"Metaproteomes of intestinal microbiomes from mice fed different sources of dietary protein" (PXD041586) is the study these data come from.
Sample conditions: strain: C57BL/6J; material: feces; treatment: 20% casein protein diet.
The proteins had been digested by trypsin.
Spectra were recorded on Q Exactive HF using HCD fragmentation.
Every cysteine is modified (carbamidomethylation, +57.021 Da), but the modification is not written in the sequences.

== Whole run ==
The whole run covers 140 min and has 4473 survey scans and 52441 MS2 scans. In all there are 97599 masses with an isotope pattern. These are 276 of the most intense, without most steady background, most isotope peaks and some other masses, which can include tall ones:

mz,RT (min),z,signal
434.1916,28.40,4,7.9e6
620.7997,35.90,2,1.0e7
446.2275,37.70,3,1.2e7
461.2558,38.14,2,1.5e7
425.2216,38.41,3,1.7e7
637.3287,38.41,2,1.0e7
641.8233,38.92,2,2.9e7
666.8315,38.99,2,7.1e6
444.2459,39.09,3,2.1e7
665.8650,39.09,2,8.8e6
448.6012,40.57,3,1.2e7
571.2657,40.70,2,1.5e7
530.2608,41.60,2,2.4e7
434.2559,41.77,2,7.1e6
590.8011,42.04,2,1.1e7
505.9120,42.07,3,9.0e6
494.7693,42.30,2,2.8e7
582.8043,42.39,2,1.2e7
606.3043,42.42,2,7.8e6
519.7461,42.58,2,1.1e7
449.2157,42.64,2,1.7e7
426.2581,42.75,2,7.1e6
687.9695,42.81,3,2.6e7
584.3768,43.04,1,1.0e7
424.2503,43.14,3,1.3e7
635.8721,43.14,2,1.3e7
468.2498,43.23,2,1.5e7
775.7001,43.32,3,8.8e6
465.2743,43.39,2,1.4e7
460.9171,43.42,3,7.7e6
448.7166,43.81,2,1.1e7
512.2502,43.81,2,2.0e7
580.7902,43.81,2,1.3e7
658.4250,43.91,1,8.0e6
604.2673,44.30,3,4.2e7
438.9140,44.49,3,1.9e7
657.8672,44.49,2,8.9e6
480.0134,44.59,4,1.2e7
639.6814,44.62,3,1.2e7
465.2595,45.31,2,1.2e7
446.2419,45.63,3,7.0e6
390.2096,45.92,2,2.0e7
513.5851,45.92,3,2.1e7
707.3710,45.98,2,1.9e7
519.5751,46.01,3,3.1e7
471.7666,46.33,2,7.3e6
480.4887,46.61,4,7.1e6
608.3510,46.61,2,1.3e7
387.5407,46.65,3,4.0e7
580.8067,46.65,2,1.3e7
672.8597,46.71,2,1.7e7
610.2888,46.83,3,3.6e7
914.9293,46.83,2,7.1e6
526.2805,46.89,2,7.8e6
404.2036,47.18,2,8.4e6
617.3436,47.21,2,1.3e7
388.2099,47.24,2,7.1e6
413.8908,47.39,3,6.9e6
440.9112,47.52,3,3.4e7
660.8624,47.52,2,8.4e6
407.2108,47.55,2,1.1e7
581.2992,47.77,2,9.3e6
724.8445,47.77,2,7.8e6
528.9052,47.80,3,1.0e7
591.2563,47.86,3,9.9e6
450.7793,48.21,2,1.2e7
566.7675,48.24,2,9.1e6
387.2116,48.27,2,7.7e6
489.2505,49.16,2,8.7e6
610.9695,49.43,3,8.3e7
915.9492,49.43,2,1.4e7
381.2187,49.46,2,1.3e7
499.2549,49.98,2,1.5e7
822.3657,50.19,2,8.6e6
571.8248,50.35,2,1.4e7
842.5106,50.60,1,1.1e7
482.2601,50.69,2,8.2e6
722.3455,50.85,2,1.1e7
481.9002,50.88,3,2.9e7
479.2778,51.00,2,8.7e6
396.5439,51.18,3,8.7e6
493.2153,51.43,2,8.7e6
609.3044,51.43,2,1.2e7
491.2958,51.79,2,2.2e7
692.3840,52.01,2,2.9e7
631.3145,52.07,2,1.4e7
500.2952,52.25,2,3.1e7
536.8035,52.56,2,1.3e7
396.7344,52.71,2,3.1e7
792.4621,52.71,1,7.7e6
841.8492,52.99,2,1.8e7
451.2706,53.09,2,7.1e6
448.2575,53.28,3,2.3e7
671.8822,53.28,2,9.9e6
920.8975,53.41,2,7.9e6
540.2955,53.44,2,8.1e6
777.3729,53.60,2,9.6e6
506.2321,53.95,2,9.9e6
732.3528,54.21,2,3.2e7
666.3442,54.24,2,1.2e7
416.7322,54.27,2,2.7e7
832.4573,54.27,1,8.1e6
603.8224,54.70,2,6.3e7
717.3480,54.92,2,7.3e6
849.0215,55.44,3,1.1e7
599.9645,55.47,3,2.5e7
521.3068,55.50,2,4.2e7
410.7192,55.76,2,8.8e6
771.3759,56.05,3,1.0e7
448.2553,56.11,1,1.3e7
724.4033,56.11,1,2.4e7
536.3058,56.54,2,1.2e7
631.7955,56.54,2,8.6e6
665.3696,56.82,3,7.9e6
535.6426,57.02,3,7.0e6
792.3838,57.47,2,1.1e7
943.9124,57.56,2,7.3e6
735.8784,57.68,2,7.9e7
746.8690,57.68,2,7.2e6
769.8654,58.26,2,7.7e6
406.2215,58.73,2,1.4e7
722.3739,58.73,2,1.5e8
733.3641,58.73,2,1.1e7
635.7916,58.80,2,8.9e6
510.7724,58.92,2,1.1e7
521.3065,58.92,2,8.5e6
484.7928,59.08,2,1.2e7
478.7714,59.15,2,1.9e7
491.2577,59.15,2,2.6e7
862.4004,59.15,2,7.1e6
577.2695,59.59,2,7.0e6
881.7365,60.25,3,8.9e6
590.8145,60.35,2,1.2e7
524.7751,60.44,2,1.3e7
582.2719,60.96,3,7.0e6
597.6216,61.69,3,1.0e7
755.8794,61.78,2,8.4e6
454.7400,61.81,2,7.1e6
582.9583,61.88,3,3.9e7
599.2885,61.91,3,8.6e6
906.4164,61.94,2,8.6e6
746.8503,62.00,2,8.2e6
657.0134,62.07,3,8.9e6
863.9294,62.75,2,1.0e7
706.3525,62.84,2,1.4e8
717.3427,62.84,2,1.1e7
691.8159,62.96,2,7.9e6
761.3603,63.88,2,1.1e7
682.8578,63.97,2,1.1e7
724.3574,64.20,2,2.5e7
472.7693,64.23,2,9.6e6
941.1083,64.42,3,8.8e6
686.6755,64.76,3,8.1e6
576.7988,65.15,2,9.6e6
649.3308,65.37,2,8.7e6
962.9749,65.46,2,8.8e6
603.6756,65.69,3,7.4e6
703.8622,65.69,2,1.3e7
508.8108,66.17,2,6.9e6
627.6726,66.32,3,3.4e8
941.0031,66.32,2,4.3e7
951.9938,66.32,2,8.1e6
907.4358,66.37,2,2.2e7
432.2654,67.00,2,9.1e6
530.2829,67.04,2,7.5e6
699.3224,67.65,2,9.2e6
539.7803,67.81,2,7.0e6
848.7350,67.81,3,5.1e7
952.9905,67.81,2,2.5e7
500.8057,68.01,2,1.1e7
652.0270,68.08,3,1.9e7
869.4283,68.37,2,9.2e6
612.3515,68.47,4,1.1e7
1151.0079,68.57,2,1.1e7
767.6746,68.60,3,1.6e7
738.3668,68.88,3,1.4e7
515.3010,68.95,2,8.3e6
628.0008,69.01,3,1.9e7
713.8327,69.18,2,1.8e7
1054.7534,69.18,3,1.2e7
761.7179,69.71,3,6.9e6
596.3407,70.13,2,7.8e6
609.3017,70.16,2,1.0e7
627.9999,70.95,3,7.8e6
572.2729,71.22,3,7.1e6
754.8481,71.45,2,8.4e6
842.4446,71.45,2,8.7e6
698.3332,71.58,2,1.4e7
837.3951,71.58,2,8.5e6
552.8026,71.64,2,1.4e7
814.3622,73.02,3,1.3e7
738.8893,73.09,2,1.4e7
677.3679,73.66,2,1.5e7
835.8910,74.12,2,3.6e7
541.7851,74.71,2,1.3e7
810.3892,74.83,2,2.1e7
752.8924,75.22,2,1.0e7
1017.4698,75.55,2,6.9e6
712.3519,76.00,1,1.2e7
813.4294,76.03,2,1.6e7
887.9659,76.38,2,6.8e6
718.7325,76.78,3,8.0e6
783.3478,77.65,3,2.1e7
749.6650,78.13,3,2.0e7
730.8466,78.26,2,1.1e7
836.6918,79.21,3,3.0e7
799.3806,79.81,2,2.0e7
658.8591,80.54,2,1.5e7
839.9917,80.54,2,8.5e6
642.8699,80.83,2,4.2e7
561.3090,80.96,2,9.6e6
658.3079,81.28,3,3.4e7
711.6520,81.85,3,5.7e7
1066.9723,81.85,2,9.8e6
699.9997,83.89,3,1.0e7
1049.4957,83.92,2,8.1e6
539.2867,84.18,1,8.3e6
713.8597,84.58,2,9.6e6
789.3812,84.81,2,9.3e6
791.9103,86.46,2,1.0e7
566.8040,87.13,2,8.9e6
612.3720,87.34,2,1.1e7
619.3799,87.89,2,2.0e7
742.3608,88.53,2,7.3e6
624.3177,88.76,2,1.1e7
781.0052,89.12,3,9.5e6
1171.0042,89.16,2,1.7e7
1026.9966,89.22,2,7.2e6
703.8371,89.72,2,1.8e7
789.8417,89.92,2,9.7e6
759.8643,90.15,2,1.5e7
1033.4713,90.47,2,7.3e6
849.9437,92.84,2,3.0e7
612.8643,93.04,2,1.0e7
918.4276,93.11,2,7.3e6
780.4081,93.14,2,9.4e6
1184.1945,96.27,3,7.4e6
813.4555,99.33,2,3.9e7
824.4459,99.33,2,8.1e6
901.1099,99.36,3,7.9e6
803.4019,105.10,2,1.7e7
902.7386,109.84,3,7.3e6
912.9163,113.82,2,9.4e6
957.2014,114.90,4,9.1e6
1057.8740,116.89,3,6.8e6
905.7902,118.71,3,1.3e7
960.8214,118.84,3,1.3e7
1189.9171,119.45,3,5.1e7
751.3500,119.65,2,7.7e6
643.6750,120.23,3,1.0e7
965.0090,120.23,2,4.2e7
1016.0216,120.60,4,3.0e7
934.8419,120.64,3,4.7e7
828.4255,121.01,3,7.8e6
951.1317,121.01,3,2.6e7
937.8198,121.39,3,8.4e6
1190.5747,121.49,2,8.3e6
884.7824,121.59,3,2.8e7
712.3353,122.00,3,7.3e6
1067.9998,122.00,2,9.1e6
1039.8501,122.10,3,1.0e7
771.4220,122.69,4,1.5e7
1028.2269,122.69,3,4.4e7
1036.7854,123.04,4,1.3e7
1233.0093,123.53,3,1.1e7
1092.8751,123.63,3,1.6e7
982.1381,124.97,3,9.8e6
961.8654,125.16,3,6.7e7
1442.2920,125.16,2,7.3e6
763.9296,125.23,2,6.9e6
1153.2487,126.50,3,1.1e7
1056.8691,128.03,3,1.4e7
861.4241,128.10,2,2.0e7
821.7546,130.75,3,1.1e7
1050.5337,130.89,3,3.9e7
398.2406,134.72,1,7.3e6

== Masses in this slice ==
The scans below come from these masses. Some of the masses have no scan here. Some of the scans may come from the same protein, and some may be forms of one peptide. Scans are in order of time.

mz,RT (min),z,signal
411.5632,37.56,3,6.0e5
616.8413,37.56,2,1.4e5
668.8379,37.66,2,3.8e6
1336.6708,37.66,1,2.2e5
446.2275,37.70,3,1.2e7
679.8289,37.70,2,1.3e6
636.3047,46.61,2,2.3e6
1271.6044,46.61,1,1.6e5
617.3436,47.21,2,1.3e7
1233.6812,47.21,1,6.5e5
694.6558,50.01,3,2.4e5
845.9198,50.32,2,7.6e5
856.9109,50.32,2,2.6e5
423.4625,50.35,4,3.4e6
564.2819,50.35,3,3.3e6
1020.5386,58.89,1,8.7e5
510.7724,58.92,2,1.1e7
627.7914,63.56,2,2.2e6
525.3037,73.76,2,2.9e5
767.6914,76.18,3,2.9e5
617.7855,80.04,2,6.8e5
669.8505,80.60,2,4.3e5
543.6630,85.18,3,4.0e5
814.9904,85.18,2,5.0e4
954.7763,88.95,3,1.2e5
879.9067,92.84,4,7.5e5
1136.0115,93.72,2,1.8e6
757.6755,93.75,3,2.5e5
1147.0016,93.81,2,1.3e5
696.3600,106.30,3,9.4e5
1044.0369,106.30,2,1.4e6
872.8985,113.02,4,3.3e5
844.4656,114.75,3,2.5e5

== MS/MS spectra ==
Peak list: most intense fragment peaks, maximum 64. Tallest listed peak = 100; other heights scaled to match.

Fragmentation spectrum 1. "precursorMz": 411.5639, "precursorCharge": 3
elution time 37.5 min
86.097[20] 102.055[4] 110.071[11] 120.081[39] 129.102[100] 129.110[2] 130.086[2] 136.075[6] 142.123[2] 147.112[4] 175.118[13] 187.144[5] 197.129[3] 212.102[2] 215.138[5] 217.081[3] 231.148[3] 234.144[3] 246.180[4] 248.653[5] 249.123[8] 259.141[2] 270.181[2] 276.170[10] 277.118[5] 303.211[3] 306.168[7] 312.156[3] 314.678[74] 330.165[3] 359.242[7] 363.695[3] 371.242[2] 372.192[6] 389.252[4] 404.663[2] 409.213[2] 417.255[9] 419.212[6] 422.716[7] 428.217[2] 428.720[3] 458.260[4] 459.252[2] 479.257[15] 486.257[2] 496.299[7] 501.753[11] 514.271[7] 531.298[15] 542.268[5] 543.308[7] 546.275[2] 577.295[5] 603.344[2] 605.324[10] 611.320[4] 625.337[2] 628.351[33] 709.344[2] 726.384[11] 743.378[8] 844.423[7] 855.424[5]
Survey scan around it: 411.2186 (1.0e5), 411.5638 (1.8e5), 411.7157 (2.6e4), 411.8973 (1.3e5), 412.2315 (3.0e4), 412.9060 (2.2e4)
Candidate: FKLTDPNNKR, probability 0.99
Source protein: Sucrase-isomaltase, intestinal (Sis, F8VQM5, Mus musculus)
Ion assignments: y1 at 175.118 | y2 at 303.211 | y3 at 417.255 | y4 at 531.298 | y5 at 628.351 | y5²⁺ at 314.678 | y6 at 743.378 | y6²⁺ at 372.192 | y7 at 844.423 | y7²⁺ at 422.716 | y8²⁺ at 479.257 | y9²⁺ at 543.308 | b2 at 276.170 | b3 at 389.252 | b5 at 605.324 | y4-NH3 at 514.271 | y5-NH3 at 611.320 | y5-NH3²⁺ at 306.168 | b2-NH3 at 259.141 | b3-H2O at 371.242 | int LT-CO at 187.144 | int LT-H2O at 197.129 | int PN at 212.102 | int LT at 215.138 | int TD at 217.081 | int LTD-H2O at 312.156 | int LTD at 330.165 | int KLTD at 458.260 | imm L/I at 86.097 | imm F at 120.081
Probable second peptide in the scan: TKFETEHALR (3+), giving y4 at 496.299 | y5 at 625.337 | y6 at 726.384 | y7 at 855.424

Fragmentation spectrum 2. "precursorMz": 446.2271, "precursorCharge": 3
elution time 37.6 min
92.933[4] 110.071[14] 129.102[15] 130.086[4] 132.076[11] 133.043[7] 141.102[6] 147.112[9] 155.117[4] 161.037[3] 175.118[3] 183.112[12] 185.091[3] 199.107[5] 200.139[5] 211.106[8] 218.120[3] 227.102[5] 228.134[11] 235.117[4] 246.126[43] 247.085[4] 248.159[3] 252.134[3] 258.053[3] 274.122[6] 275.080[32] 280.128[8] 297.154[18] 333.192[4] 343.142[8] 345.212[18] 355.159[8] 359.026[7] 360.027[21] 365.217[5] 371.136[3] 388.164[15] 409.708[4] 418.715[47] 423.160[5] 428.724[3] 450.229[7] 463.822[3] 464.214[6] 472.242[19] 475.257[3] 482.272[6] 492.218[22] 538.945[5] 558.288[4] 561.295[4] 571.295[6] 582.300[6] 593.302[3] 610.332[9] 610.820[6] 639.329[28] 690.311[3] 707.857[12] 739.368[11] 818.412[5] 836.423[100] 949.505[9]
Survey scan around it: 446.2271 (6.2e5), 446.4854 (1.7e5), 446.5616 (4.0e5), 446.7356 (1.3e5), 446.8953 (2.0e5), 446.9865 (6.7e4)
Candidate: INCIPEQHPTK, probability 0.99
Source protein: Sucrase-isomaltase, intestinal (Sis, F8VQM5, Mus musculus)
Ion assignments: y1 at 147.112 | y2 at 248.159 | y3 at 345.212 | y4 at 482.272 | y5 at 610.332 | y6 at 739.368 | y7 at 836.423 | y7²⁺ at 418.715 | y8 at 949.505 | y8²⁺ at 475.257 | b2 at 228.134 | b3 at 388.164 | y1-H2O at 129.102 | y1-NH3 at 130.086 | y5-NH3 at 593.302 | y5-NH3²⁺ at 297.154 | y7-H2O at 818.412 | y7-H2O²⁺ at 409.708 | b2-NH3 at 211.106 | b3-NH3 at 371.136 | a2 at 200.139 | int PT at 199.107 | int PE at 227.102 | int HP at 235.117 | int CI-CO at 246.126 | int NC-CO at 247.085 | int CI at 274.122 | int NC at 275.080 | int PEQ at 355.159 | int PEQH at 492.218 | imm H at 110.071 | imm C(cam) at 133.043

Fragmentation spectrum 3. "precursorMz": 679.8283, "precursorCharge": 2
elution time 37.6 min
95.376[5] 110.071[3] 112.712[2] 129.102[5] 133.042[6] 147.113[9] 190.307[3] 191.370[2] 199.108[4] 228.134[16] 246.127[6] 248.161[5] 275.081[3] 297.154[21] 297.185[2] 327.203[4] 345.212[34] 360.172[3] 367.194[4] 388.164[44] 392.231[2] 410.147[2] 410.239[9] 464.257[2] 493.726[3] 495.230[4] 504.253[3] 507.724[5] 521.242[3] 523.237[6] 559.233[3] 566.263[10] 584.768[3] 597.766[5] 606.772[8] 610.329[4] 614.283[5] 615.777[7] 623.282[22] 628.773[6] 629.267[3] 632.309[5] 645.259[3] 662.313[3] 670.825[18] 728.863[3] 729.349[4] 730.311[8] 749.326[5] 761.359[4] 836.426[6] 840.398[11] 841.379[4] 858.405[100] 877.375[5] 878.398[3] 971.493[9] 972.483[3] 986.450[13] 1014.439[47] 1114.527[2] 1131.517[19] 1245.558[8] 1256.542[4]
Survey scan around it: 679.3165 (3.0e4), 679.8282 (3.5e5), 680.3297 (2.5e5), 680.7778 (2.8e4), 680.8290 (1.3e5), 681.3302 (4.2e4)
Against scan 2, the neutral mass is about 21.98 Da heavier. Recurring here: scan 2's b2, b3, y1, y2, y3 and y5. Shifted by that mass: scan 2's y6 to 761.359, y7 to 858.405, y8 to 971.493.
Candidate: INCIPEQHPTK with a sodium ion in place of a proton (+21.982 Da); the site is not settled, probability 0.90
Source protein: Sucrase-isomaltase, intestinal (Sis, F8VQM5, Mus musculus)
Ion assignments: y1 at 147.113 | y2 at 248.161 | y3 at 345.212 | y5 at 610.329 | y6 at 761.359 | y7 at 858.405 | y8 at 971.493 | y9 at 1131.517 | y9²⁺ at 566.263 | y10 at 1245.558 | y10²⁺ at 623.282 | b2 at 228.134 | b3 at 388.164 | b6 at 749.326 | b7 at 877.375 | b8 at 1014.439 | b8²⁺ at 507.724 | b10²⁺ at 606.772 | y1-H2O at 129.102 | y3-H2O at 327.203 | y4-H2O at 464.257 | y5-NH3²⁺ at 297.154 | y7-H2O at 840.398 | y7-NH3 at 841.379 | y10-H2O²⁺ at 614.283 | b10-H2O²⁺ at 597.766 | a3 at 360.172 | a8 at 986.450 | p-H2O²⁺ at 670.825 | int PT at 199.108 | int NC at 275.081 | imm H at 110.071 | imm C(cam) at 133.042

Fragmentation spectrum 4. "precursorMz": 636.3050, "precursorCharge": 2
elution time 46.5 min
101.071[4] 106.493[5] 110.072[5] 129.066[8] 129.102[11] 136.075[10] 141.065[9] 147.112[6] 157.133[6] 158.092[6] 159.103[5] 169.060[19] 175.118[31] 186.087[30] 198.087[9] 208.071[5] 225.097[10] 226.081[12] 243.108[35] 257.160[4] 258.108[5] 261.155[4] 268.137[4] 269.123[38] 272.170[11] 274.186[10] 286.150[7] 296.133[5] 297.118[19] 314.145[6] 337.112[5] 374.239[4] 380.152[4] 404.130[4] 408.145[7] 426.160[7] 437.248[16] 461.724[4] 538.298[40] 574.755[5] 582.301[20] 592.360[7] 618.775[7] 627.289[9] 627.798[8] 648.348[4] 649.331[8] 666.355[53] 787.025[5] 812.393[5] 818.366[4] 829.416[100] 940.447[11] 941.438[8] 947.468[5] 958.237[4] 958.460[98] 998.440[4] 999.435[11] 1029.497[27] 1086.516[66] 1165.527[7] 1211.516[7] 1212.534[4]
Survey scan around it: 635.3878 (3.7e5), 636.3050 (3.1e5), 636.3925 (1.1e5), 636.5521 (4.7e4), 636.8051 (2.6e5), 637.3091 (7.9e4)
Candidate: ANGAEYQTYVR, probability 0.99
Source protein: Sucrase-isomaltase, intestinal (Sis, F8VQM5, Mus musculus)
Ion assignments: y1 at 175.118 | y2 at 274.186 | y3 at 437.248 | y4 at 538.298 | y5 at 666.355 | y6 at 829.416 | y7 at 958.460 | y8 at 1029.497 | y9 at 1086.516 | b2 at 186.087 | b3 at 243.108 | b4 at 314.145 | y2-NH3 at 257.160 | y5-H2O at 648.348 | y5-NH3 at 649.331 | y6-NH3 at 812.393 | y7-H2O at 940.447 | y7-NH3 at 941.438 | b2-NH3 at 169.060 | b3-H2O at 225.097 | b3-NH3 at 226.081 | b4-H2O at 296.133 | b4-NH3 at 297.118 | b5-NH3 at 426.160 | a2 at 158.092 | a4 at 286.150 | int GA at 129.066 | int GAE at 258.108 | imm Q at 101.071 | imm Y at 136.075

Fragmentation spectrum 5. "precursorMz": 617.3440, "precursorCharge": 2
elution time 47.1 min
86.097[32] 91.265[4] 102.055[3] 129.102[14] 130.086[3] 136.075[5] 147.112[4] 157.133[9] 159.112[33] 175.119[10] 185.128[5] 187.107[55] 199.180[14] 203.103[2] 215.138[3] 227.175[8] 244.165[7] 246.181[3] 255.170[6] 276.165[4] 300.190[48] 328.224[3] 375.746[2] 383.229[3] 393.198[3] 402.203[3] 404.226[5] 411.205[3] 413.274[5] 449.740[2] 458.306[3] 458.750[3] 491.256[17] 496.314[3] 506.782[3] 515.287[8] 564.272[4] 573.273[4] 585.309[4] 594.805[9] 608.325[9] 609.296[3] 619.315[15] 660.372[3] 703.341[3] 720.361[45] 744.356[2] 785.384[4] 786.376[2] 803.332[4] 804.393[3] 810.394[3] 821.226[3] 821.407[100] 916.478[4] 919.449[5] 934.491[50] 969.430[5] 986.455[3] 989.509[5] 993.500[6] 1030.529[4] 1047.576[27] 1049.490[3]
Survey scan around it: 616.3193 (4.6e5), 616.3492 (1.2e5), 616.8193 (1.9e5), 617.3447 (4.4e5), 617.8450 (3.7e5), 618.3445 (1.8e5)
Candidate: SVLLTTQSQTR, probability 0.99
Source protein: Sucrase-isomaltase, intestinal (Sis, F8VQM5, Mus musculus)
Ion assignments: y1 at 175.119 | y2 at 276.165 | y3 at 404.226 | y4 at 491.256 | y5 at 619.315 | y6 at 720.361 | y7 at 821.407 | y7²⁺ at 411.205 | y8 at 934.491 | y9 at 1047.576 | b2 at 187.107 | b3 at 300.190 | b4 at 413.274 | y6-NH3 at 703.341 | y7-H2O²⁺ at 402.203 | y8-H2O at 916.478 | y9-H2O²⁺ at 515.287 | b5-H2O at 496.314 | a2 at 159.112 | int LL-CO at 199.180 | int TT at 203.103 | int LT at 215.138 | int LL at 227.175 | int LLT at 328.224 | imm L/I at 86.097

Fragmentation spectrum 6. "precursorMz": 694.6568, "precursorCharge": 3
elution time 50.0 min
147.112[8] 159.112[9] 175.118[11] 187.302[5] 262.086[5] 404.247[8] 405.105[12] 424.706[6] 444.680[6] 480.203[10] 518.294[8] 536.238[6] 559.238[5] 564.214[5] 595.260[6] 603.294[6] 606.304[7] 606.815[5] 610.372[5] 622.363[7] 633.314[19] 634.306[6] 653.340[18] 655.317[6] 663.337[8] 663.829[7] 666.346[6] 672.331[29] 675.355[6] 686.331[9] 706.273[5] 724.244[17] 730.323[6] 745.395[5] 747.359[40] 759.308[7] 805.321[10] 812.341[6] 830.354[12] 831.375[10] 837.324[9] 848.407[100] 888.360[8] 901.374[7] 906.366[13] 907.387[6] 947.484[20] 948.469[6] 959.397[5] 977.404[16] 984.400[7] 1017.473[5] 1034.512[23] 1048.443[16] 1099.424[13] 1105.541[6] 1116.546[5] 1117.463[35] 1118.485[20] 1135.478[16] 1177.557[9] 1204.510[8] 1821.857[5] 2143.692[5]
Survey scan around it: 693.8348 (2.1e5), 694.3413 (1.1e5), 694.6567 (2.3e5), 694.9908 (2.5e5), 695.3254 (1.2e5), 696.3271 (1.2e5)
Candidate: FADNHGYTAASVTNDNSGLK, probability 0.99
Source protein: Sucrase-isomaltase, intestinal (Sis, F8VQM5, Mus musculus)
Ion assignments: y1 at 147.112 | y3²⁺ at 159.112 | y4 at 404.247 | y5 at 518.294 | y6 at 633.314 | y7 at 747.359 | y8 at 848.407 | y8²⁺ at 424.706 | y9 at 947.484 | y10 at 1034.512 | y11 at 1105.541 | b7 at 805.321 | b8 at 906.366 | b9 at 977.404 | b10 at 1048.443 | b11 at 1135.478 | y7-NH3 at 730.323 | y8-NH3 at 831.375 | y10-NH3 at 1017.473 | b8-H2O at 888.360 | b8-H2O²⁺ at 444.680 | b9-H2O at 959.397 | b9-H2O²⁺ at 480.203 | b11-H2O at 1117.463 | b11-H2O²⁺ at 559.238

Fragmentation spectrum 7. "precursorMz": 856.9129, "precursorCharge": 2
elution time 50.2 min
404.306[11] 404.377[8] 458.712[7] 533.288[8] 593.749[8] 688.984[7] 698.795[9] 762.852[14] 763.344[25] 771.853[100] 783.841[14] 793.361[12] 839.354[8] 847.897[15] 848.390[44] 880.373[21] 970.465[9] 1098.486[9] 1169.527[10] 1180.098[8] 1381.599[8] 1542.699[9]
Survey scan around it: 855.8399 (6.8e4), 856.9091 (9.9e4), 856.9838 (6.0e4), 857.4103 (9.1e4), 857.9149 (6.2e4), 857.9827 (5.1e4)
Candidate: GLPEFAQDLHNHGQK with a sodium ion in place of a proton (+21.982 Da) (unlocalised), probability 0.90
Source protein: Sucrase-isomaltase, intestinal (Sis, F8VQM5, Mus musculus)
Ion assignments: y8 at 970.465 | y9 at 1098.486 | y10 at 1169.527 | y13 at 1542.699 | y13²⁺ at 771.853 | b8 at 880.373 | b12 at 1381.599 | b14²⁺ at 783.841 | y13-H2O²⁺ at 762.852 | y13-NH3²⁺ at 763.344 | p-H2O²⁺ at 847.897 | p-NH3²⁺ at 848.390

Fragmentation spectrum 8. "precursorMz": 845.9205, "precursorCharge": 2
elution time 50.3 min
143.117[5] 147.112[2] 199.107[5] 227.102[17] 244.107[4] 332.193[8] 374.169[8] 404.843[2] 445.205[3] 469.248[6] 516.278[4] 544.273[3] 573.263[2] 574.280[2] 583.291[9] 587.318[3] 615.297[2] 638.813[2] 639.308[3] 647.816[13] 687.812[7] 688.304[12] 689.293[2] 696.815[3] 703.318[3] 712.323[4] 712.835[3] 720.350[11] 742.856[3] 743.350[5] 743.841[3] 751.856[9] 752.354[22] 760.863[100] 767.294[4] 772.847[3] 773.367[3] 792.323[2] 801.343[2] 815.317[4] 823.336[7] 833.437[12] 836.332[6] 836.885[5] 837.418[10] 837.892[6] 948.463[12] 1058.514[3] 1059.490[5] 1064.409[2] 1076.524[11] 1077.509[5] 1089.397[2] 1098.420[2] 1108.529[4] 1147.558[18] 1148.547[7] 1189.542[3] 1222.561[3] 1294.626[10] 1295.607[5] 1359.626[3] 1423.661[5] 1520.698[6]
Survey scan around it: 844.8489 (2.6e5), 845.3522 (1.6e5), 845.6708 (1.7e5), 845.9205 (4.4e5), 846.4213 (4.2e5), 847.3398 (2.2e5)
Against scan 7, this peptide measures about 21.98 Da lighter. Shifted by that mass: scan 7's b12 to 1359.626, y8 to 948.463, y9 to 1076.524, y10 to 1147.558, y13 to 1520.698.
Candidate: GLPEFAQDLHNHGQK, probability 0.99
Source protein: Sucrase-isomaltase, intestinal (Sis, F8VQM5, Mus musculus)
Ion assignments: y1 at 147.112 | y3 at 332.193 | y4 at 469.248 | y5 at 583.291 | y6 at 720.350 | y7 at 833.437 | y8 at 948.463 | y9 at 1076.524 | y10 at 1147.558 | y10²⁺ at 574.280 | y11 at 1294.626 | y11²⁺ at 647.816 | y12 at 1423.661 | y13 at 1520.698 | y13²⁺ at 760.863 | b5 at 544.273 | b10 at 1108.529 | b12 at 1359.626 | y6-NH3 at 703.318 | y9-H2O at 1058.514 | y9-NH3 at 1059.490 | y11-H2O²⁺ at 638.813 | y11-NH3²⁺ at 639.308 | y13-H2O²⁺ at 751.856 | y13-NH3²⁺ at 752.354 | a2 at 143.117 | a5 at 516.278 | int PE-CO at 199.107 | int PE at 227.102 | int PEF at 374.169 | int PEFA at 445.205 | int PEFAQ at 573.263

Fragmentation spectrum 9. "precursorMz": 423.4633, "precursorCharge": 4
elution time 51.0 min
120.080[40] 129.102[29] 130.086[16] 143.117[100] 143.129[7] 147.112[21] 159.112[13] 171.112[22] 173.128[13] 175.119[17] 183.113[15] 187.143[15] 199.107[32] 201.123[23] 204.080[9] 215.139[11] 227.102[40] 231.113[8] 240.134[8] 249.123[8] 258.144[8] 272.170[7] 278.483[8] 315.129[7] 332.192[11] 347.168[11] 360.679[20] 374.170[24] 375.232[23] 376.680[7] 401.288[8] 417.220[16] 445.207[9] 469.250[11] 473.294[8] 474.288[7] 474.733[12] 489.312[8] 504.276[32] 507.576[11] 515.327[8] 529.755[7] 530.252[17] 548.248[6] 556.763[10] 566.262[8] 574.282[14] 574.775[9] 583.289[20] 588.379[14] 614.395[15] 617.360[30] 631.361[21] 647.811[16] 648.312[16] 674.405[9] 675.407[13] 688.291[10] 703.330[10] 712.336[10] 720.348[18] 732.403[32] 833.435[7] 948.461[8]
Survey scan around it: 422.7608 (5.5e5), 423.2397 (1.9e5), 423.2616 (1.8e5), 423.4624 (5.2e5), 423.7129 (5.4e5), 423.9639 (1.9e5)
Same neutral mass as scan 8, in a different charge state. The peaks in common include that scan's y3, y4, y5, y6, y7, y8, y10²⁺ and y11²⁺.
Candidate: GLPEFAQDLHNHGQK, probability 0.99
Source protein: Sucrase-isomaltase, intestinal (Sis, F8VQM5, Mus musculus)
Ion assignments: y1 at 147.112 | y3 at 332.192 | y4 at 469.250 | y5 at 583.289 | y6 at 720.348 | y6²⁺ at 360.679 | y7 at 833.435 | y7²⁺ at 417.220 | y7³⁺ at 278.483 | y8 at 948.461 | y8²⁺ at 474.733 | y10²⁺ at 574.282 | y11²⁺ at 647.811 | y12²⁺ at 712.336 | y13³⁺ at 507.576 | b2 at 171.112 | y1-H2O at 129.102 | y1-NH3 at 130.086 | y2-NH3 at 258.144 | y5-NH3 at 566.262 | y6-NH3 at 703.330 | y9-H2O²⁺ at 529.755 | y9-NH3²⁺ at 530.252 | a2 at 143.117 | int PE-CO at 199.107 | int PE at 227.102 | int AQD at 315.129 | int FAQ at 347.168 | int PEF at 374.170 | int PEFA at 445.207 | int PEFAQD at 688.291 | imm F at 120.080 | y11²⁺ iso1 at 648.312

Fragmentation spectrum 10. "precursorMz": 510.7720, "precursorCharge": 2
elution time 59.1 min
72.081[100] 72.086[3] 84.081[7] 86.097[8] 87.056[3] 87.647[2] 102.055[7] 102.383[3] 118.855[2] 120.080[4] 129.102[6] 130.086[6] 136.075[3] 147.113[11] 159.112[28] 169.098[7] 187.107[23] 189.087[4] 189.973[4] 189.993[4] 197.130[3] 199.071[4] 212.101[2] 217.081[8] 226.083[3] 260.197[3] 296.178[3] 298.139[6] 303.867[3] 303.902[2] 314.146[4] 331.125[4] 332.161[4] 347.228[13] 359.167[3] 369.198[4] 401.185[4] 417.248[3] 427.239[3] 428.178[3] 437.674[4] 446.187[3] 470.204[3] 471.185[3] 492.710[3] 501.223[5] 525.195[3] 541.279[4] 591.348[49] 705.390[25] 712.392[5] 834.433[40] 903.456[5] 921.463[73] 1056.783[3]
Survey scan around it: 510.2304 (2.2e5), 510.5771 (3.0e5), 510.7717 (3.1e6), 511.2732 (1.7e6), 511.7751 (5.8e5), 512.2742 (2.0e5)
Candidate: VSENPFSIK, probability 0.99
Source protein: Sucrase-isomaltase, intestinal (Sis, F8VQM5, Mus musculus)
Ion assignments: y1 at 147.113 | y2 at 260.197 | y3 at 347.228 | y5 at 591.348 | y5²⁺ at 296.178 | y6 at 705.390 | y7 at 834.433 | y8 at 921.463 | b2 at 187.107 | y1-H2O at 129.102 | y1-NH3 at 130.086 | y8-H2O at 903.456 | b2-H2O at 169.098 | b3-H2O at 298.139 | a2 at 159.112 | int SE-CO at 189.087 | int SE-H2O at 199.071 | int NP at 212.101 | int SE at 217.081 | int SEN at 331.125 | int PFS at 332.161 | int NPF at 359.167 | int SENP at 428.178 | imm V at 72.081 | imm K-NH3 at 84.081 | imm L/I at 86.097 | imm N at 87.056 | imm E at 102.055 | imm F at 120.080

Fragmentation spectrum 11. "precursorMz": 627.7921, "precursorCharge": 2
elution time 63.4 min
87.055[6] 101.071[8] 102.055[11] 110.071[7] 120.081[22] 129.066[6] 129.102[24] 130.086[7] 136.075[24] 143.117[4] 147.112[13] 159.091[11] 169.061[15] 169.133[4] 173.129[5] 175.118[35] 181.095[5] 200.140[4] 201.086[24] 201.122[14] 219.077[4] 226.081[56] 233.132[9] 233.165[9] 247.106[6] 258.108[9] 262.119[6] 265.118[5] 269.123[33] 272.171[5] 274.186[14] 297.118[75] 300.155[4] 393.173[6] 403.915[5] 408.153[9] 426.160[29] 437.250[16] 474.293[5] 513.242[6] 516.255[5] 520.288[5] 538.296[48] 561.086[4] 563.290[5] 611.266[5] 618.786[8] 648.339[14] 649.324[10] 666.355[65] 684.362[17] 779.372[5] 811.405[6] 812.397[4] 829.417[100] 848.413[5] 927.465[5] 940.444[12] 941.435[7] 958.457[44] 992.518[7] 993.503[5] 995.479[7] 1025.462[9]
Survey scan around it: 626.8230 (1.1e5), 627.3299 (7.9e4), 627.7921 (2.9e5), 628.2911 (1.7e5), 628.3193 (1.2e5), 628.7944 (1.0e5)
Against scan 4, this peptide measures about 17.03 Da lighter. Shared peaks include scan 4's y1, y2, y3, y4, y5, y6 and y7. Moved by the same mass: that scan's b2 to 169.061, b3 to 226.081, b4 to 297.118.
Candidate: AN(-nh3)GAEYQTYVR, probability 0.75 or anything else, probability 0.25
Source protein: Sucrase-isomaltase, intestinal (Sis, F8VQM5, Mus musculus), if the peptide is right
Ion assignments: y1 at 175.118 | y2 at 274.186 | y3 at 437.250 | y4 at 538.296 | y5 at 666.355 | y6 at 829.417 | y7 at 958.457 | b2 at 169.061 | b3 at 226.081 | b4 at 297.118 | b5 at 426.160 | y4-H2O at 520.288 | y5-H2O at 648.339 | y5-NH3 at 649.324 | y6-H2O at 811.405 | y6-NH3 at 812.397 | y7-H2O at 940.444 | y7-NH3 at 941.435 | b5-H2O at 408.153 | a4 at 269.123 | p-H2O²⁺ at 618.786 | int GA at 129.066 | int AE at 201.086 | int TY-H2O at 247.106 | int GAE at 258.108 | int TY at 265.118 | int YQT at 393.173 | imm Q at 101.071 | imm E at 102.055 | imm Y at 136.075

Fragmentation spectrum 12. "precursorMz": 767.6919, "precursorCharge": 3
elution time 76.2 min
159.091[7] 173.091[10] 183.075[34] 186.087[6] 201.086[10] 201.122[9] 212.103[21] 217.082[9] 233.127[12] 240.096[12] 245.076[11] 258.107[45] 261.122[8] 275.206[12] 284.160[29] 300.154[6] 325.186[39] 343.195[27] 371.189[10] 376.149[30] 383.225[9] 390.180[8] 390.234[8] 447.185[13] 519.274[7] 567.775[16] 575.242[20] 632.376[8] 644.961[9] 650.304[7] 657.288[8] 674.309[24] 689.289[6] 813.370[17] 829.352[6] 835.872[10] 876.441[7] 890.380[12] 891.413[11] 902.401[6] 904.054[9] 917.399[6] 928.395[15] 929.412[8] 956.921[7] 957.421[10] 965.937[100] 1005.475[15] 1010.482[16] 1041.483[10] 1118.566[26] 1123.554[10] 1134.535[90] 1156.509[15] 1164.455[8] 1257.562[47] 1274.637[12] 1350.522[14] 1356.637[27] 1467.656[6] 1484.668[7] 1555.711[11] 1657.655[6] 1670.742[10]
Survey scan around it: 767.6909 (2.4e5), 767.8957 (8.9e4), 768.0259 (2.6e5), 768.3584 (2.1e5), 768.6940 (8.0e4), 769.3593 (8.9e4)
Candidate: EAGIPYDAQVTDIDYMEDKK, probability 0.99
Source protein: Sucrase-isomaltase, intestinal (Sis, F8VQM5, Mus musculus)
Ion assignments: y2 at 275.206 | y3 at 390.234 | y4 at 519.274 | y5 at 650.304 | y6 at 813.370 | y7 at 928.395 | y8 at 1041.483 | y9 at 1156.509 | y10 at 1257.562 | y11 at 1356.637 | y12 at 1484.668 | y13 at 1555.711 | y14 at 1670.742 | y14²⁺ at 835.872 | y15²⁺ at 917.399 | y16²⁺ at 965.937 | b2 at 201.086 | b3 at 258.107 | b4 at 371.189 | y12-NH3 at 1467.656 | y16-H2O²⁺ at 956.921 | y16-NH3²⁺ at 957.421 | b2-H2O at 183.075 | b3-H2O at 240.096 | a2 at 173.091 | a4 at 343.195 | int VT at 201.122 | int TD at 217.082 | int PY-CO at 233.127 | int ED at 245.076 | int PY at 261.122 | int PYD at 376.149 | int PYDA at 447.185 | int PYDAQ at 575.242 | int PYDAQV at 674.309

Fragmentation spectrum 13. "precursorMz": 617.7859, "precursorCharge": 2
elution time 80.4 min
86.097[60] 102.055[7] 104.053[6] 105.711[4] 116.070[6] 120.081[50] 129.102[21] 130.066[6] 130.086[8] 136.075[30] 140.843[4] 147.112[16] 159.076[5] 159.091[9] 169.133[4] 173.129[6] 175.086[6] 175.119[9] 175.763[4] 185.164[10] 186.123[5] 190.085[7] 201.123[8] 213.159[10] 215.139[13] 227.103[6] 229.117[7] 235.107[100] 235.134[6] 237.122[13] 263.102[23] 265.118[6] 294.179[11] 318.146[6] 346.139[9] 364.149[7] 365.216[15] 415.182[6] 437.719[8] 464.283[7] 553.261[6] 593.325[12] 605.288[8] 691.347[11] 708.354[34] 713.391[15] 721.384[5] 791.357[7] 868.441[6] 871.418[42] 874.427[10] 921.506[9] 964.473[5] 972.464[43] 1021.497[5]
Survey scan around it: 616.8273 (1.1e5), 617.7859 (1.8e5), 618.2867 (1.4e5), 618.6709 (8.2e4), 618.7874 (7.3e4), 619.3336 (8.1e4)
Candidate: DFTYDEVAFK, probability 0.99
Source protein: Sucrase-isomaltase, intestinal (Sis, F8VQM5, Mus musculus)
Ion assignments: y1 at 147.112 | y2 at 294.179 | y3 at 365.216 | y4 at 464.283 | y5 at 593.325 | y6 at 708.354 | y7 at 871.418 | y8 at 972.464 | b2 at 263.102 | b3 at 364.149 | y1-H2O at 129.102 | y1-NH3 at 130.086 | b3-H2O at 346.139 | a2 at 235.107 | int EV-CO at 201.123 | int EV at 229.117 | int TY-CO at 237.122 | int TY at 265.118 | int DEVA at 415.182 | imm E at 102.055 | imm F at 120.081 | imm Y at 136.075

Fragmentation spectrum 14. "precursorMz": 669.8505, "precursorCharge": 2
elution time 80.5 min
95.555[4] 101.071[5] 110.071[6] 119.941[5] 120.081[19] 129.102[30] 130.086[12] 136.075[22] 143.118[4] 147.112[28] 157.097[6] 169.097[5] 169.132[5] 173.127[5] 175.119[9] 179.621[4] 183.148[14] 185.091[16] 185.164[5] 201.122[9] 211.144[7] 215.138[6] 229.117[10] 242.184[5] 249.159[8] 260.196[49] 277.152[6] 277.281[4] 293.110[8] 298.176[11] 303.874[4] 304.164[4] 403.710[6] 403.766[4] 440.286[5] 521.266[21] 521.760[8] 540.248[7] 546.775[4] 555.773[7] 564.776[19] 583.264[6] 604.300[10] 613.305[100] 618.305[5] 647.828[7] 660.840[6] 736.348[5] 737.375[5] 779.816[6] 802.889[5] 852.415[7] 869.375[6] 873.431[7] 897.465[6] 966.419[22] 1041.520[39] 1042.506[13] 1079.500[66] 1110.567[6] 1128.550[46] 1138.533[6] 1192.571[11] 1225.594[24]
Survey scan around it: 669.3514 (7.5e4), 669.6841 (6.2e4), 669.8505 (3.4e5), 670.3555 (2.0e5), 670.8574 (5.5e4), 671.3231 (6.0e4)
Candidate: IPSPTLFGEDIK plus a sodium ion in place of a proton (+21.982 Da), site not determined, probability 0.90
Source protein: Sucrase-isomaltase, intestinal (Sis, F8VQM5, Mus musculus)
Ion assignments: y1 at 147.112 | y2 at 260.196 | y5 at 583.264 | y9 at 1041.520 | y9²⁺ at 521.266 | y10 at 1128.550 | y10²⁺ at 564.776 | y11 at 1225.594 | y11²⁺ at 613.305 | b2 at 211.144 | b3 at 298.176 | b10 at 1079.500 | b11 at 1192.571 | y1-H2O at 129.102 | y1-NH3 at 130.086 | y2-H2O at 242.184 | y10-H2O²⁺ at 555.773 | y11-H2O²⁺ at 604.300 | a2 at 183.148 | p-H2O²⁺ at 660.840 | int PS-CO at 157.097 | int PS at 185.091 | int DI-CO at 201.122 | int TL at 215.138 | int DI at 229.117 | imm F at 120.081

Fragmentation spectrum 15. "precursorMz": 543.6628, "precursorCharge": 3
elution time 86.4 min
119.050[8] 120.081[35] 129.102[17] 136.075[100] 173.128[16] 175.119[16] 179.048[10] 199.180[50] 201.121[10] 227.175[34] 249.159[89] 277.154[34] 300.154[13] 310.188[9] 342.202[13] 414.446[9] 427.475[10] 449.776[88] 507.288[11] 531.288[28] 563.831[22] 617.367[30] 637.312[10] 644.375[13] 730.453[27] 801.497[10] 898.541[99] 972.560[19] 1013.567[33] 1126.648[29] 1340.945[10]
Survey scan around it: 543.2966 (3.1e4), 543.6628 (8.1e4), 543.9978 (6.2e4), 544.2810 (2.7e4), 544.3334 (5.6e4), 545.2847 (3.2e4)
Candidate: YIIILDPAISINKR, probability 0.99
Source protein: Sucrase-isomaltase, intestinal (Sis, F8VQM5, Mus musculus)
Ion assignments: y1 at 175.119 | y5 at 617.367 | y6 at 730.453 | y7 at 801.497 | y8 at 898.541 | y8²⁺ at 449.776 | y9 at 1013.567 | y9²⁺ at 507.288 | y10 at 1126.648 | y10²⁺ at 563.831 | b2 at 277.154 | a2 at 249.159 | int IS-CO at 173.128 | int II-CO at 199.180 | int IS at 201.121 | int II at 227.175 | int ILD at 342.202 | imm Y at 136.075

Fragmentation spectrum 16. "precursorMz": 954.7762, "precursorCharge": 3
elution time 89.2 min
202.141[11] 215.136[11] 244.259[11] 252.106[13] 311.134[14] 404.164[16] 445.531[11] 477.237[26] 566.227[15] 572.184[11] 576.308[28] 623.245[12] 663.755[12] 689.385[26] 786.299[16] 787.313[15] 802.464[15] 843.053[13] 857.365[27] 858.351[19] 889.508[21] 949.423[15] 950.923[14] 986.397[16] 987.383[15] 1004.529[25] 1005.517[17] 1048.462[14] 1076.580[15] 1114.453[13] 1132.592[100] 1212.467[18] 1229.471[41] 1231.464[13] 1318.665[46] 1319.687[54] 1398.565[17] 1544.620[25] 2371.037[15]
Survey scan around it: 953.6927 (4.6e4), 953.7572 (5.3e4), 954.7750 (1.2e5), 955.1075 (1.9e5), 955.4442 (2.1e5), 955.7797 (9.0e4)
Candidate: NHNAEGYAEQDPAFWGADSLLVNTSR, probability 0.99
Source protein: Sucrase-isomaltase, intestinal (Sis, F8VQM5, Mus musculus)
Ion assignments: y4 at 477.237 | y5 at 576.308 | y6 at 689.385 | y7 at 802.464 | y8 at 889.508 | y9 at 1004.529 | y11 at 1132.592 | y12 at 1318.665 | b2 at 252.106 | b5 at 566.227 | b6 at 623.245 | b7 at 786.299 | b8 at 857.365 | b9 at 986.397 | b10 at 1114.453 | b11 at 1229.471 | b12²⁺ at 663.755 | b14 at 1544.620 | b18²⁺ at 987.383 | b11-NH3 at 1212.467

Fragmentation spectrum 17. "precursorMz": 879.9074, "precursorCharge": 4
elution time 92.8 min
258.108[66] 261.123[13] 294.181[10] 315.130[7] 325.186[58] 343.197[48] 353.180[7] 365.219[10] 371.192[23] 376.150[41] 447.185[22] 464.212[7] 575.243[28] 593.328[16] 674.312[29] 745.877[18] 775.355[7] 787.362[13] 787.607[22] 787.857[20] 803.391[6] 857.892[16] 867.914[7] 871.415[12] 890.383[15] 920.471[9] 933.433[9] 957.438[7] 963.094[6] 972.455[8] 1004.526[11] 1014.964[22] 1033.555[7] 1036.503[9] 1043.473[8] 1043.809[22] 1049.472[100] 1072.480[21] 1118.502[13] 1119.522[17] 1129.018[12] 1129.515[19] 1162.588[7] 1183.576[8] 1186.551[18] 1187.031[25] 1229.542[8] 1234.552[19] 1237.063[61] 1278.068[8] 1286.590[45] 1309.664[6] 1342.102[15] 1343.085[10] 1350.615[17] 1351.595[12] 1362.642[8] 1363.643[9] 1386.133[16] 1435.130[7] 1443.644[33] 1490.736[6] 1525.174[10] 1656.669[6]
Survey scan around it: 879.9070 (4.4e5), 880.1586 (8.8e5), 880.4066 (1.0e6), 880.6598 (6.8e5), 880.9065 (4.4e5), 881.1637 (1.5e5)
Relative to scan 12, this peptide measures about 1215.55 Da heavier. The peaks in common include scan 12's b3 and b4. Shifted by that mass, divided by the ion's charge: that scan's y2 to 1490.736 (y12 here), y14²⁺ to 1443.644 (y24²⁺ here), y15²⁺ to 1525.174 (y25²⁺ here).
Candidate: EAGIPYDAQVTDIDYMEDKKDFTYDEVAFK, probability 0.99
Source protein: Sucrase-isomaltase, intestinal (Sis, F8VQM5, Mus musculus)
Ion assignments: y2 at 294.181 | y3 at 365.219 | y5 at 593.328 | y7 at 871.415 | y8 at 972.455 | y9 at 1119.522 | y10 at 1234.552 | y11 at 1362.642 | y12 at 1490.736 | y12²⁺ at 745.877 | y13²⁺ at 803.391 | y14²⁺ at 867.914 | y15²⁺ at 933.433 | y16²⁺ at 1014.964 | y17²⁺ at 1072.480 | y18²⁺ at 1129.018 | y20²⁺ at 1237.063 | y21²⁺ at 1286.590 | y22²⁺ at 1350.615 | y23²⁺ at 1386.133 | y24²⁺ at 1443.644 | y25²⁺ at 1525.174 | y26³⁺ at 1049.472 | b3 at 258.108 | b4 at 371.192 | y21-NH3²⁺ at 1278.068 | y22-NH3²⁺ at 1342.102 | y24-NH3²⁺ at 1435.130 | b4-H2O at 353.180 | a4 at 343.197 | int PY at 261.123 | int DAQ at 315.130 | int PYD at 376.150 | int PYDA at 447.185 | int PYDAQ at 575.243 | int PYDAQV at 674.312 | y18²⁺ iso1 at 1129.515 | y11 iso1 at 1363.643

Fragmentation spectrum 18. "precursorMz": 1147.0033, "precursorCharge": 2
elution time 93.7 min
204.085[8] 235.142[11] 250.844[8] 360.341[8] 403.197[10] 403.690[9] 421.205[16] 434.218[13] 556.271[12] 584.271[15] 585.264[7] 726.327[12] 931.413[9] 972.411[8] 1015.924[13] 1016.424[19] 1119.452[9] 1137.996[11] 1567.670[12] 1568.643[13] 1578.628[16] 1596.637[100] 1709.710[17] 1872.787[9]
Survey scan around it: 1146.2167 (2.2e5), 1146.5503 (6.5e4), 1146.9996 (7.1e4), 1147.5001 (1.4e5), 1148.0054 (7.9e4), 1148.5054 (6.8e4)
Candidate: YVSAYIPDATWYDYETGEK + a sodium ion in place of a proton (+21.982 Da) (site open), probability 0.40 or anything else, probability 0.60
Source protein: Sucrase-isomaltase, intestinal (Sis, F8VQM5, Mus musculus), if the peptide is right
Ion assignments: y4 at 434.218 | y6 at 726.327 | y13 at 1596.637 | y14 at 1709.710 | y15 at 1872.787 | y16²⁺ at 972.411 | y17²⁺ at 1015.924 | b4 at 421.205 | b5 at 584.271 | b8 at 931.413 | b13 at 1567.670 | y13-H2O at 1578.628 | b4-H2O at 403.197 | a2 at 235.142 | a5 at 556.271 | p-H2O²⁺ at 1137.996 | y17²⁺ iso1 at 1016.424

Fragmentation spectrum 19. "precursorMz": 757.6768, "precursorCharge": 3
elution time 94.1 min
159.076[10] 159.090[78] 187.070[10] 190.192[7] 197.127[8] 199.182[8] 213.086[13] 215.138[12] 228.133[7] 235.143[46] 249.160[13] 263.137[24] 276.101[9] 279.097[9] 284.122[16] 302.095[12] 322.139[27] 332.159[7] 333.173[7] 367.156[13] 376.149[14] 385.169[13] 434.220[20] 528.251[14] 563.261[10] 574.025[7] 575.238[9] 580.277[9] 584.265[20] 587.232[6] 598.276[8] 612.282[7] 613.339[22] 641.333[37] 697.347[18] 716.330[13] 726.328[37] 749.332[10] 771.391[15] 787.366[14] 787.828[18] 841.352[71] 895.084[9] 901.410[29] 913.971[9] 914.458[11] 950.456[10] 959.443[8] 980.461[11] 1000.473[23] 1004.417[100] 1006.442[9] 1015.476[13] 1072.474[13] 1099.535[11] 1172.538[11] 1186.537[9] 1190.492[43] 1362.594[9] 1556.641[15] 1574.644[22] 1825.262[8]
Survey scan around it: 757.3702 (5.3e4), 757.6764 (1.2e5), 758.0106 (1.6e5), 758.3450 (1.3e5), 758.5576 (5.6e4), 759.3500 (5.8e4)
Candidate: YVSAYIPDATWYDYETGEK, probability 0.99
Source protein: Sucrase-isomaltase, intestinal (Sis, F8VQM5, Mus musculus)
Ion assignments: y3 at 333.173 | y4 at 434.220 | y5 at 563.261 | y6 at 726.328 | y7 at 841.352 | y8 at 1004.417 | y9 at 1190.492 | y13 at 1574.644 | y13²⁺ at 787.828 | b2 at 263.137 | b5 at 584.265 | b6 at 697.347 | b9 at 980.461 | y9-NH3²⁺ at 587.232 | y13-H2O at 1556.641 | b3-H2O at 332.159 | a2 at 235.143 | int SA at 159.076 | int DA at 187.070 | int PD at 213.086 | int PDA at 284.122 | int SAY at 322.139 | int PDAT at 385.169 | imm W at 159.090

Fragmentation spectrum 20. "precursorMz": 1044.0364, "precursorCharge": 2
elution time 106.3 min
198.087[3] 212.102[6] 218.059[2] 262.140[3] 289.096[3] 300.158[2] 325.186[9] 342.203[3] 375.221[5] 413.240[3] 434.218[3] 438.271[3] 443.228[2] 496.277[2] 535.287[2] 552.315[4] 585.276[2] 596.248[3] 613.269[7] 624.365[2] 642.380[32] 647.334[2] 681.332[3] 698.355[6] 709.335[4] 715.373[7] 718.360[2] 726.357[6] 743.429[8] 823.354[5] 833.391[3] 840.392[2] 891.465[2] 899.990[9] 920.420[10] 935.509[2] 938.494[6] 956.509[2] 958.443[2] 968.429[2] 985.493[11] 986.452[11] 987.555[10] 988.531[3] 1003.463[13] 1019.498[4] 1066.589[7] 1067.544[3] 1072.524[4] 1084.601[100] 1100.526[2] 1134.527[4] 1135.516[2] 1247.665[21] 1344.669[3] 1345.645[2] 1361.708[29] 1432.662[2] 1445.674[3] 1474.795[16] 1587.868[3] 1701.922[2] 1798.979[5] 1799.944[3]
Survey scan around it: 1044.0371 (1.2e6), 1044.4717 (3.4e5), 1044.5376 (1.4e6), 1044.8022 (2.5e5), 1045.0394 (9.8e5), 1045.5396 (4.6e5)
Candidate: GCAPNLLNYPPFTPGILDK, probability 0.99
Source protein: Sucrase-isomaltase, intestinal (Sis, F8VQM5, Mus musculus)
Ion assignments: y2 at 262.140 | y3 at 375.221 | y6 at 642.380 | y7 at 743.429 | y9 at 987.555 | y10 at 1084.601 | y11 at 1247.665 | y12 at 1361.708 | y13 at 1474.795 | y14 at 1587.868 | y15 at 1701.922 | y16 at 1798.979 | y16²⁺ at 899.990 | y17²⁺ at 935.509 | b2 at 218.059 | b3 at 289.096 | b6 at 613.269 | b7 at 726.357 | b8 at 840.392 | b9 at 1003.463 | b10 at 1100.526 | b13 at 1445.674 | y6-H2O at 624.365 | y10-H2O at 1066.589 | y12-NH3 at 1344.669 | y16-NH3²⁺ at 891.465 | b6-NH3 at 596.248 | b7-NH3 at 709.335 | b9-NH3 at 986.452 | a6 at 585.276 | a10 at 1072.524 | int PN at 212.102 | int PNL at 325.186 | int ILD at 342.203 | int PNLL at 438.271 | int PPFT at 443.228 | int PGILD at 496.277 | int PNLLN at 552.315 | int PNLLNY at 715.373

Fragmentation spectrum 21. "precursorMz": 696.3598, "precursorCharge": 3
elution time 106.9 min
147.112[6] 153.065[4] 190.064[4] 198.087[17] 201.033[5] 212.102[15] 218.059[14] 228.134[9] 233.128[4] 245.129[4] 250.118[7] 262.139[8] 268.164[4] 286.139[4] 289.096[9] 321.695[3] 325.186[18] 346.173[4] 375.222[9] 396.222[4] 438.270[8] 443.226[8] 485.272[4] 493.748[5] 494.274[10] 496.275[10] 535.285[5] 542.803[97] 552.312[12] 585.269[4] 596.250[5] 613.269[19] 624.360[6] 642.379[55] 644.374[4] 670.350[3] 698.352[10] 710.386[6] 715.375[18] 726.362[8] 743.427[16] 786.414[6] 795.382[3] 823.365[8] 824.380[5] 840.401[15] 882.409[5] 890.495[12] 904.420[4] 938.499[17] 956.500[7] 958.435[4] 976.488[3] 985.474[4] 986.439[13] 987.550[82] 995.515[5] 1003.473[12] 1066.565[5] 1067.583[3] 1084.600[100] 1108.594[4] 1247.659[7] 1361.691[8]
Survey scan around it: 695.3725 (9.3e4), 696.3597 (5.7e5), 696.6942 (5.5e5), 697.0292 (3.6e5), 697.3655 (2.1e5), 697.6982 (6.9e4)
Same neutral mass as scan 20, at another charge. Shared peaks include scan 20's b9, y2, y3, y6, y7, y9, y10 and y11.
Candidate: GCAPNLLNYPPFTPGILDK, probability 0.99
Source protein: Sucrase-isomaltase, intestinal (Sis, F8VQM5, Mus musculus)
Ion assignments: y1 at 147.112 | y2 at 262.139 | y3 at 375.222 | y6 at 642.379 | y6²⁺ at 321.695 | y7 at 743.427 | y8 at 890.495 | y9 at 987.550 | y9²⁺ at 494.274 | y10 at 1084.600 | y10²⁺ at 542.803 | y11 at 1247.659 | b2 at 218.059 | b3 at 289.096 | b6 at 613.269 | b7 at 726.362 | b8 at 840.401 | b9 at 1003.473 | y9-H2O²⁺ at 485.272 | y10-NH3 at 1067.583 | b6-NH3 at 596.250 | b9-NH3 at 986.439 | a2 at 190.064 | int PN at 212.102 | int NL at 228.134 | int PF at 245.129 | int PGI at 268.164 | int PNL at 325.186 | int PFT at 346.173 | int APNL at 396.222 | int PNLL at 438.270 | int PPFT at 443.226 | int PGILD at 496.275 | int PNLLN at 552.312 | int PNLLNY at 715.375

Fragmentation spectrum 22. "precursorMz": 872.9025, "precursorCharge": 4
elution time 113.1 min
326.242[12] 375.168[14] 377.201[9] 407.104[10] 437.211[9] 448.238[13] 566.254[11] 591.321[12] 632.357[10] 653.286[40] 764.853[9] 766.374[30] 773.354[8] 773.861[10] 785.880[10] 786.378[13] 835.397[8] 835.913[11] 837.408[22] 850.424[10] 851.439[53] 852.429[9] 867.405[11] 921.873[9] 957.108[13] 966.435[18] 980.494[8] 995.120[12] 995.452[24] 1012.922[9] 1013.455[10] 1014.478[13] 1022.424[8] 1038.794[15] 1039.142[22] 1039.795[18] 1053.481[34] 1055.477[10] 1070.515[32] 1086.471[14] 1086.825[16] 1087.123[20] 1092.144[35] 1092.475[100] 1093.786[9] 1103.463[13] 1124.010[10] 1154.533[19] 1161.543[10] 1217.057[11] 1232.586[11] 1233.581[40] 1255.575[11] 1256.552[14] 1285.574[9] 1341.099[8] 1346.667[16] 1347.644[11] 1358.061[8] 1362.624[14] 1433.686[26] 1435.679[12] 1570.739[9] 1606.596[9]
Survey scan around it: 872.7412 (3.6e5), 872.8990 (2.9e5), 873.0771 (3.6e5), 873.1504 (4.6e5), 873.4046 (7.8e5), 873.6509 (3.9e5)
Candidate: TLCMDAVQHWGNQYDVHSLYGYSMAIATEK, probability 0.99
Source protein: Sucrase-isomaltase, intestinal (Sis, F8VQM5, Mus musculus)
Ion assignments: y3 at 377.201 | y4 at 448.238 | y6 at 632.357 | y8 at 850.424 | y10 at 1070.515 | y11 at 1233.581 | y12 at 1346.667 | y13 at 1433.686 | y14 at 1570.739 | y14²⁺ at 785.880 | y15²⁺ at 835.397 | y20²⁺ at 1124.010 | y21²⁺ at 1217.057 | y22²⁺ at 1285.574 | y26³⁺ at 995.120 | y27³⁺ at 1038.794 | y28³⁺ at 1092.144 | b3 at 375.168 | y10-NH3 at 1053.481 | y23-NH3²⁺ at 1341.099 | int CMD at 407.104 | y14²⁺ iso1 at 786.378 | y26³⁺ iso1 at 995.452 | y28³⁺ iso1 at 1092.475

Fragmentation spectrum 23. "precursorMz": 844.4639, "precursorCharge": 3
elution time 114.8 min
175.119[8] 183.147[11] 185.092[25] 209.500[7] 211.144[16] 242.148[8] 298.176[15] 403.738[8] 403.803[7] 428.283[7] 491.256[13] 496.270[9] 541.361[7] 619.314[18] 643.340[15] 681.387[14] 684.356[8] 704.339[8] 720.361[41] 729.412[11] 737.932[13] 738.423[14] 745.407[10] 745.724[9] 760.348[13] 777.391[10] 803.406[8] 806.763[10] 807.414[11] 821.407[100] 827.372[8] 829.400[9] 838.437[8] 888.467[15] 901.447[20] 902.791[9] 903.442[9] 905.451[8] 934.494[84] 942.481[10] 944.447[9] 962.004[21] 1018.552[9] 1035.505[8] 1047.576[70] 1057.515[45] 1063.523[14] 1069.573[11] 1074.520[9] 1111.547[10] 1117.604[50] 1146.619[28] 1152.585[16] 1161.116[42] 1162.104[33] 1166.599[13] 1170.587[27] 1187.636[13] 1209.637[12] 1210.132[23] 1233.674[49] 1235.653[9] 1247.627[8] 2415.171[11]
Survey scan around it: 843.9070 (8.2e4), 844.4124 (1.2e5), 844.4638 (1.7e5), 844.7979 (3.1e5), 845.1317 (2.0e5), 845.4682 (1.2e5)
Compared with scan 5, the neutral mass is about 1297.70 Da heavier. The peaks in common include scan 5's y1, y4, y5, y6, y7, y8 and y9.
Candidate: IPSPTLFGEDIKSVLLTTQSQTR, probability 0.99
Source protein: Sucrase-isomaltase, intestinal (Sis, F8VQM5, Mus musculus)
Ion assignments: y1 at 175.119 | y4 at 491.256 | y5 at 619.314 | y6 at 720.361 | y7 at 821.407 | y8 at 934.494 | y9 at 1047.576 | y11 at 1233.674 | y12²⁺ at 681.387 | y13²⁺ at 737.932 | y16²⁺ at 888.467 | y17²⁺ at 962.004 | y18²⁺ at 1018.552 | y20²⁺ at 1117.604 | y20³⁺ at 745.407 | y21²⁺ at 1161.116 | y22²⁺ at 1209.637 | y22³⁺ at 806.763 | b2 at 211.144 | b3 at 298.176 | b5 at 496.270 | b9 at 942.481 | b10 at 1057.515 | b11 at 1170.587 | y7-H2O at 803.406 | y13-NH3²⁺ at 729.412 | b7-H2O at 738.423 | b11-H2O at 1152.585 | b13-H2O²⁺ at 684.356 | a2 at 183.147 | int PS at 185.092 | int IKSV at 428.283 | int PSPTLF at 643.340 | y22²⁺ iso1 at 1210.132

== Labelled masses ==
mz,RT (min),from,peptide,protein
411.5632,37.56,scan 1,FKLTDPNNKR,Sis
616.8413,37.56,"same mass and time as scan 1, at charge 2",FKLTDPNNKR,Sis
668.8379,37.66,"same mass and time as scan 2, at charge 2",INCIPEQHPTK,Sis
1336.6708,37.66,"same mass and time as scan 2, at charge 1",INCIPEQHPTK,Sis
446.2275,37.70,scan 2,INCIPEQHPTK,Sis
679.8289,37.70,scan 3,"INCIPEQHPTK plus a sodium ion in place of a proton (+21.982 Da), site not determined",Sis
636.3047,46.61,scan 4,ANGAEYQTYVR,Sis
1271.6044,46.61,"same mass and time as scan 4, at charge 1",ANGAEYQTYVR,Sis
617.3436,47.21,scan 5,SVLLTTQSQTR,Sis
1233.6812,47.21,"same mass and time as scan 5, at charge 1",SVLLTTQSQTR,Sis
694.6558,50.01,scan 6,FADNHGYTAASVTNDNSGLK,Sis
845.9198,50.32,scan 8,GLPEFAQDLHNHGQK,Sis
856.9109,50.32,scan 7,GLPEFAQDLHNHGQK + a sodium ion in place of a proton (+21.982 Da) (site open),Sis
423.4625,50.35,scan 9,GLPEFAQDLHNHGQK,Sis
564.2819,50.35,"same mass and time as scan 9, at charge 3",GLPEFAQDLHNHGQK,Sis
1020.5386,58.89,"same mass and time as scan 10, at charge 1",VSENPFSIK,Sis
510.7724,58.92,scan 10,VSENPFSIK,Sis
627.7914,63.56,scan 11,AN(-nh3)GAEYQTYVR (uncertain),"Sis, if the peptide is right"
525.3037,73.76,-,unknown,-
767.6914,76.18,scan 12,EAGIPYDAQVTDIDYMEDKK,Sis
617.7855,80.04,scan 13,DFTYDEVAFK,Sis
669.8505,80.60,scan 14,IPSPTLFGEDIK with a sodium ion in place of a proton (+21.982 Da) (unlocalised),Sis
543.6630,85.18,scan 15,YIIILDPAISINKR,Sis
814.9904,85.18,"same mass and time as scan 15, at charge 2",YIIILDPAISINKR,Sis
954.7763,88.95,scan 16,NHNAEGYAEQDPAFWGADSLLVNTSR,Sis
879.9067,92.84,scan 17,EAGIPYDAQVTDIDYMEDKKDFTYDEVAFK,Sis
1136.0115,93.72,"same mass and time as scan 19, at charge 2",YVSAYIPDATWYDYETGEK,Sis
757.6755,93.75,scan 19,YVSAYIPDATWYDYETGEK,Sis
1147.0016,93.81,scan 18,YVSAYIPDATWYDYETGEK with a sodium ion in place of a proton (+21.982 Da) (unlocalised) (only a guess),"Sis, if the peptide is right"
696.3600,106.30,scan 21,GCAPNLLNYPPFTPGILDK,Sis
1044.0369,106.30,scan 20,GCAPNLLNYPPFTPGILDK,Sis
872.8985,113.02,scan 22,TLCMDAVQHWGNQYDVHSLYGYSMAIATEK,Sis
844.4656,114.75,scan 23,IPSPTLFGEDIKSVLLTTQSQTR,Sis

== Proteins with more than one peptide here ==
- Scans 1, 2, 3, 4, 5, 6, 7, 8, 9, 10, 12, 13, 14, 15, 16, 17, 19, 20, 21, 22 and 23: 17 peptides of Sucrase-isomaltase, intestinal (Sis, F8VQM5, Mus musculus). These scans cover residues 65-75, 98-117, 123-145, 150-159, 184-192, 367-436, 509-527, 533-562, 651-676 and 742-760 of its 1818 residues. Scans 11 and 18 may belong here too.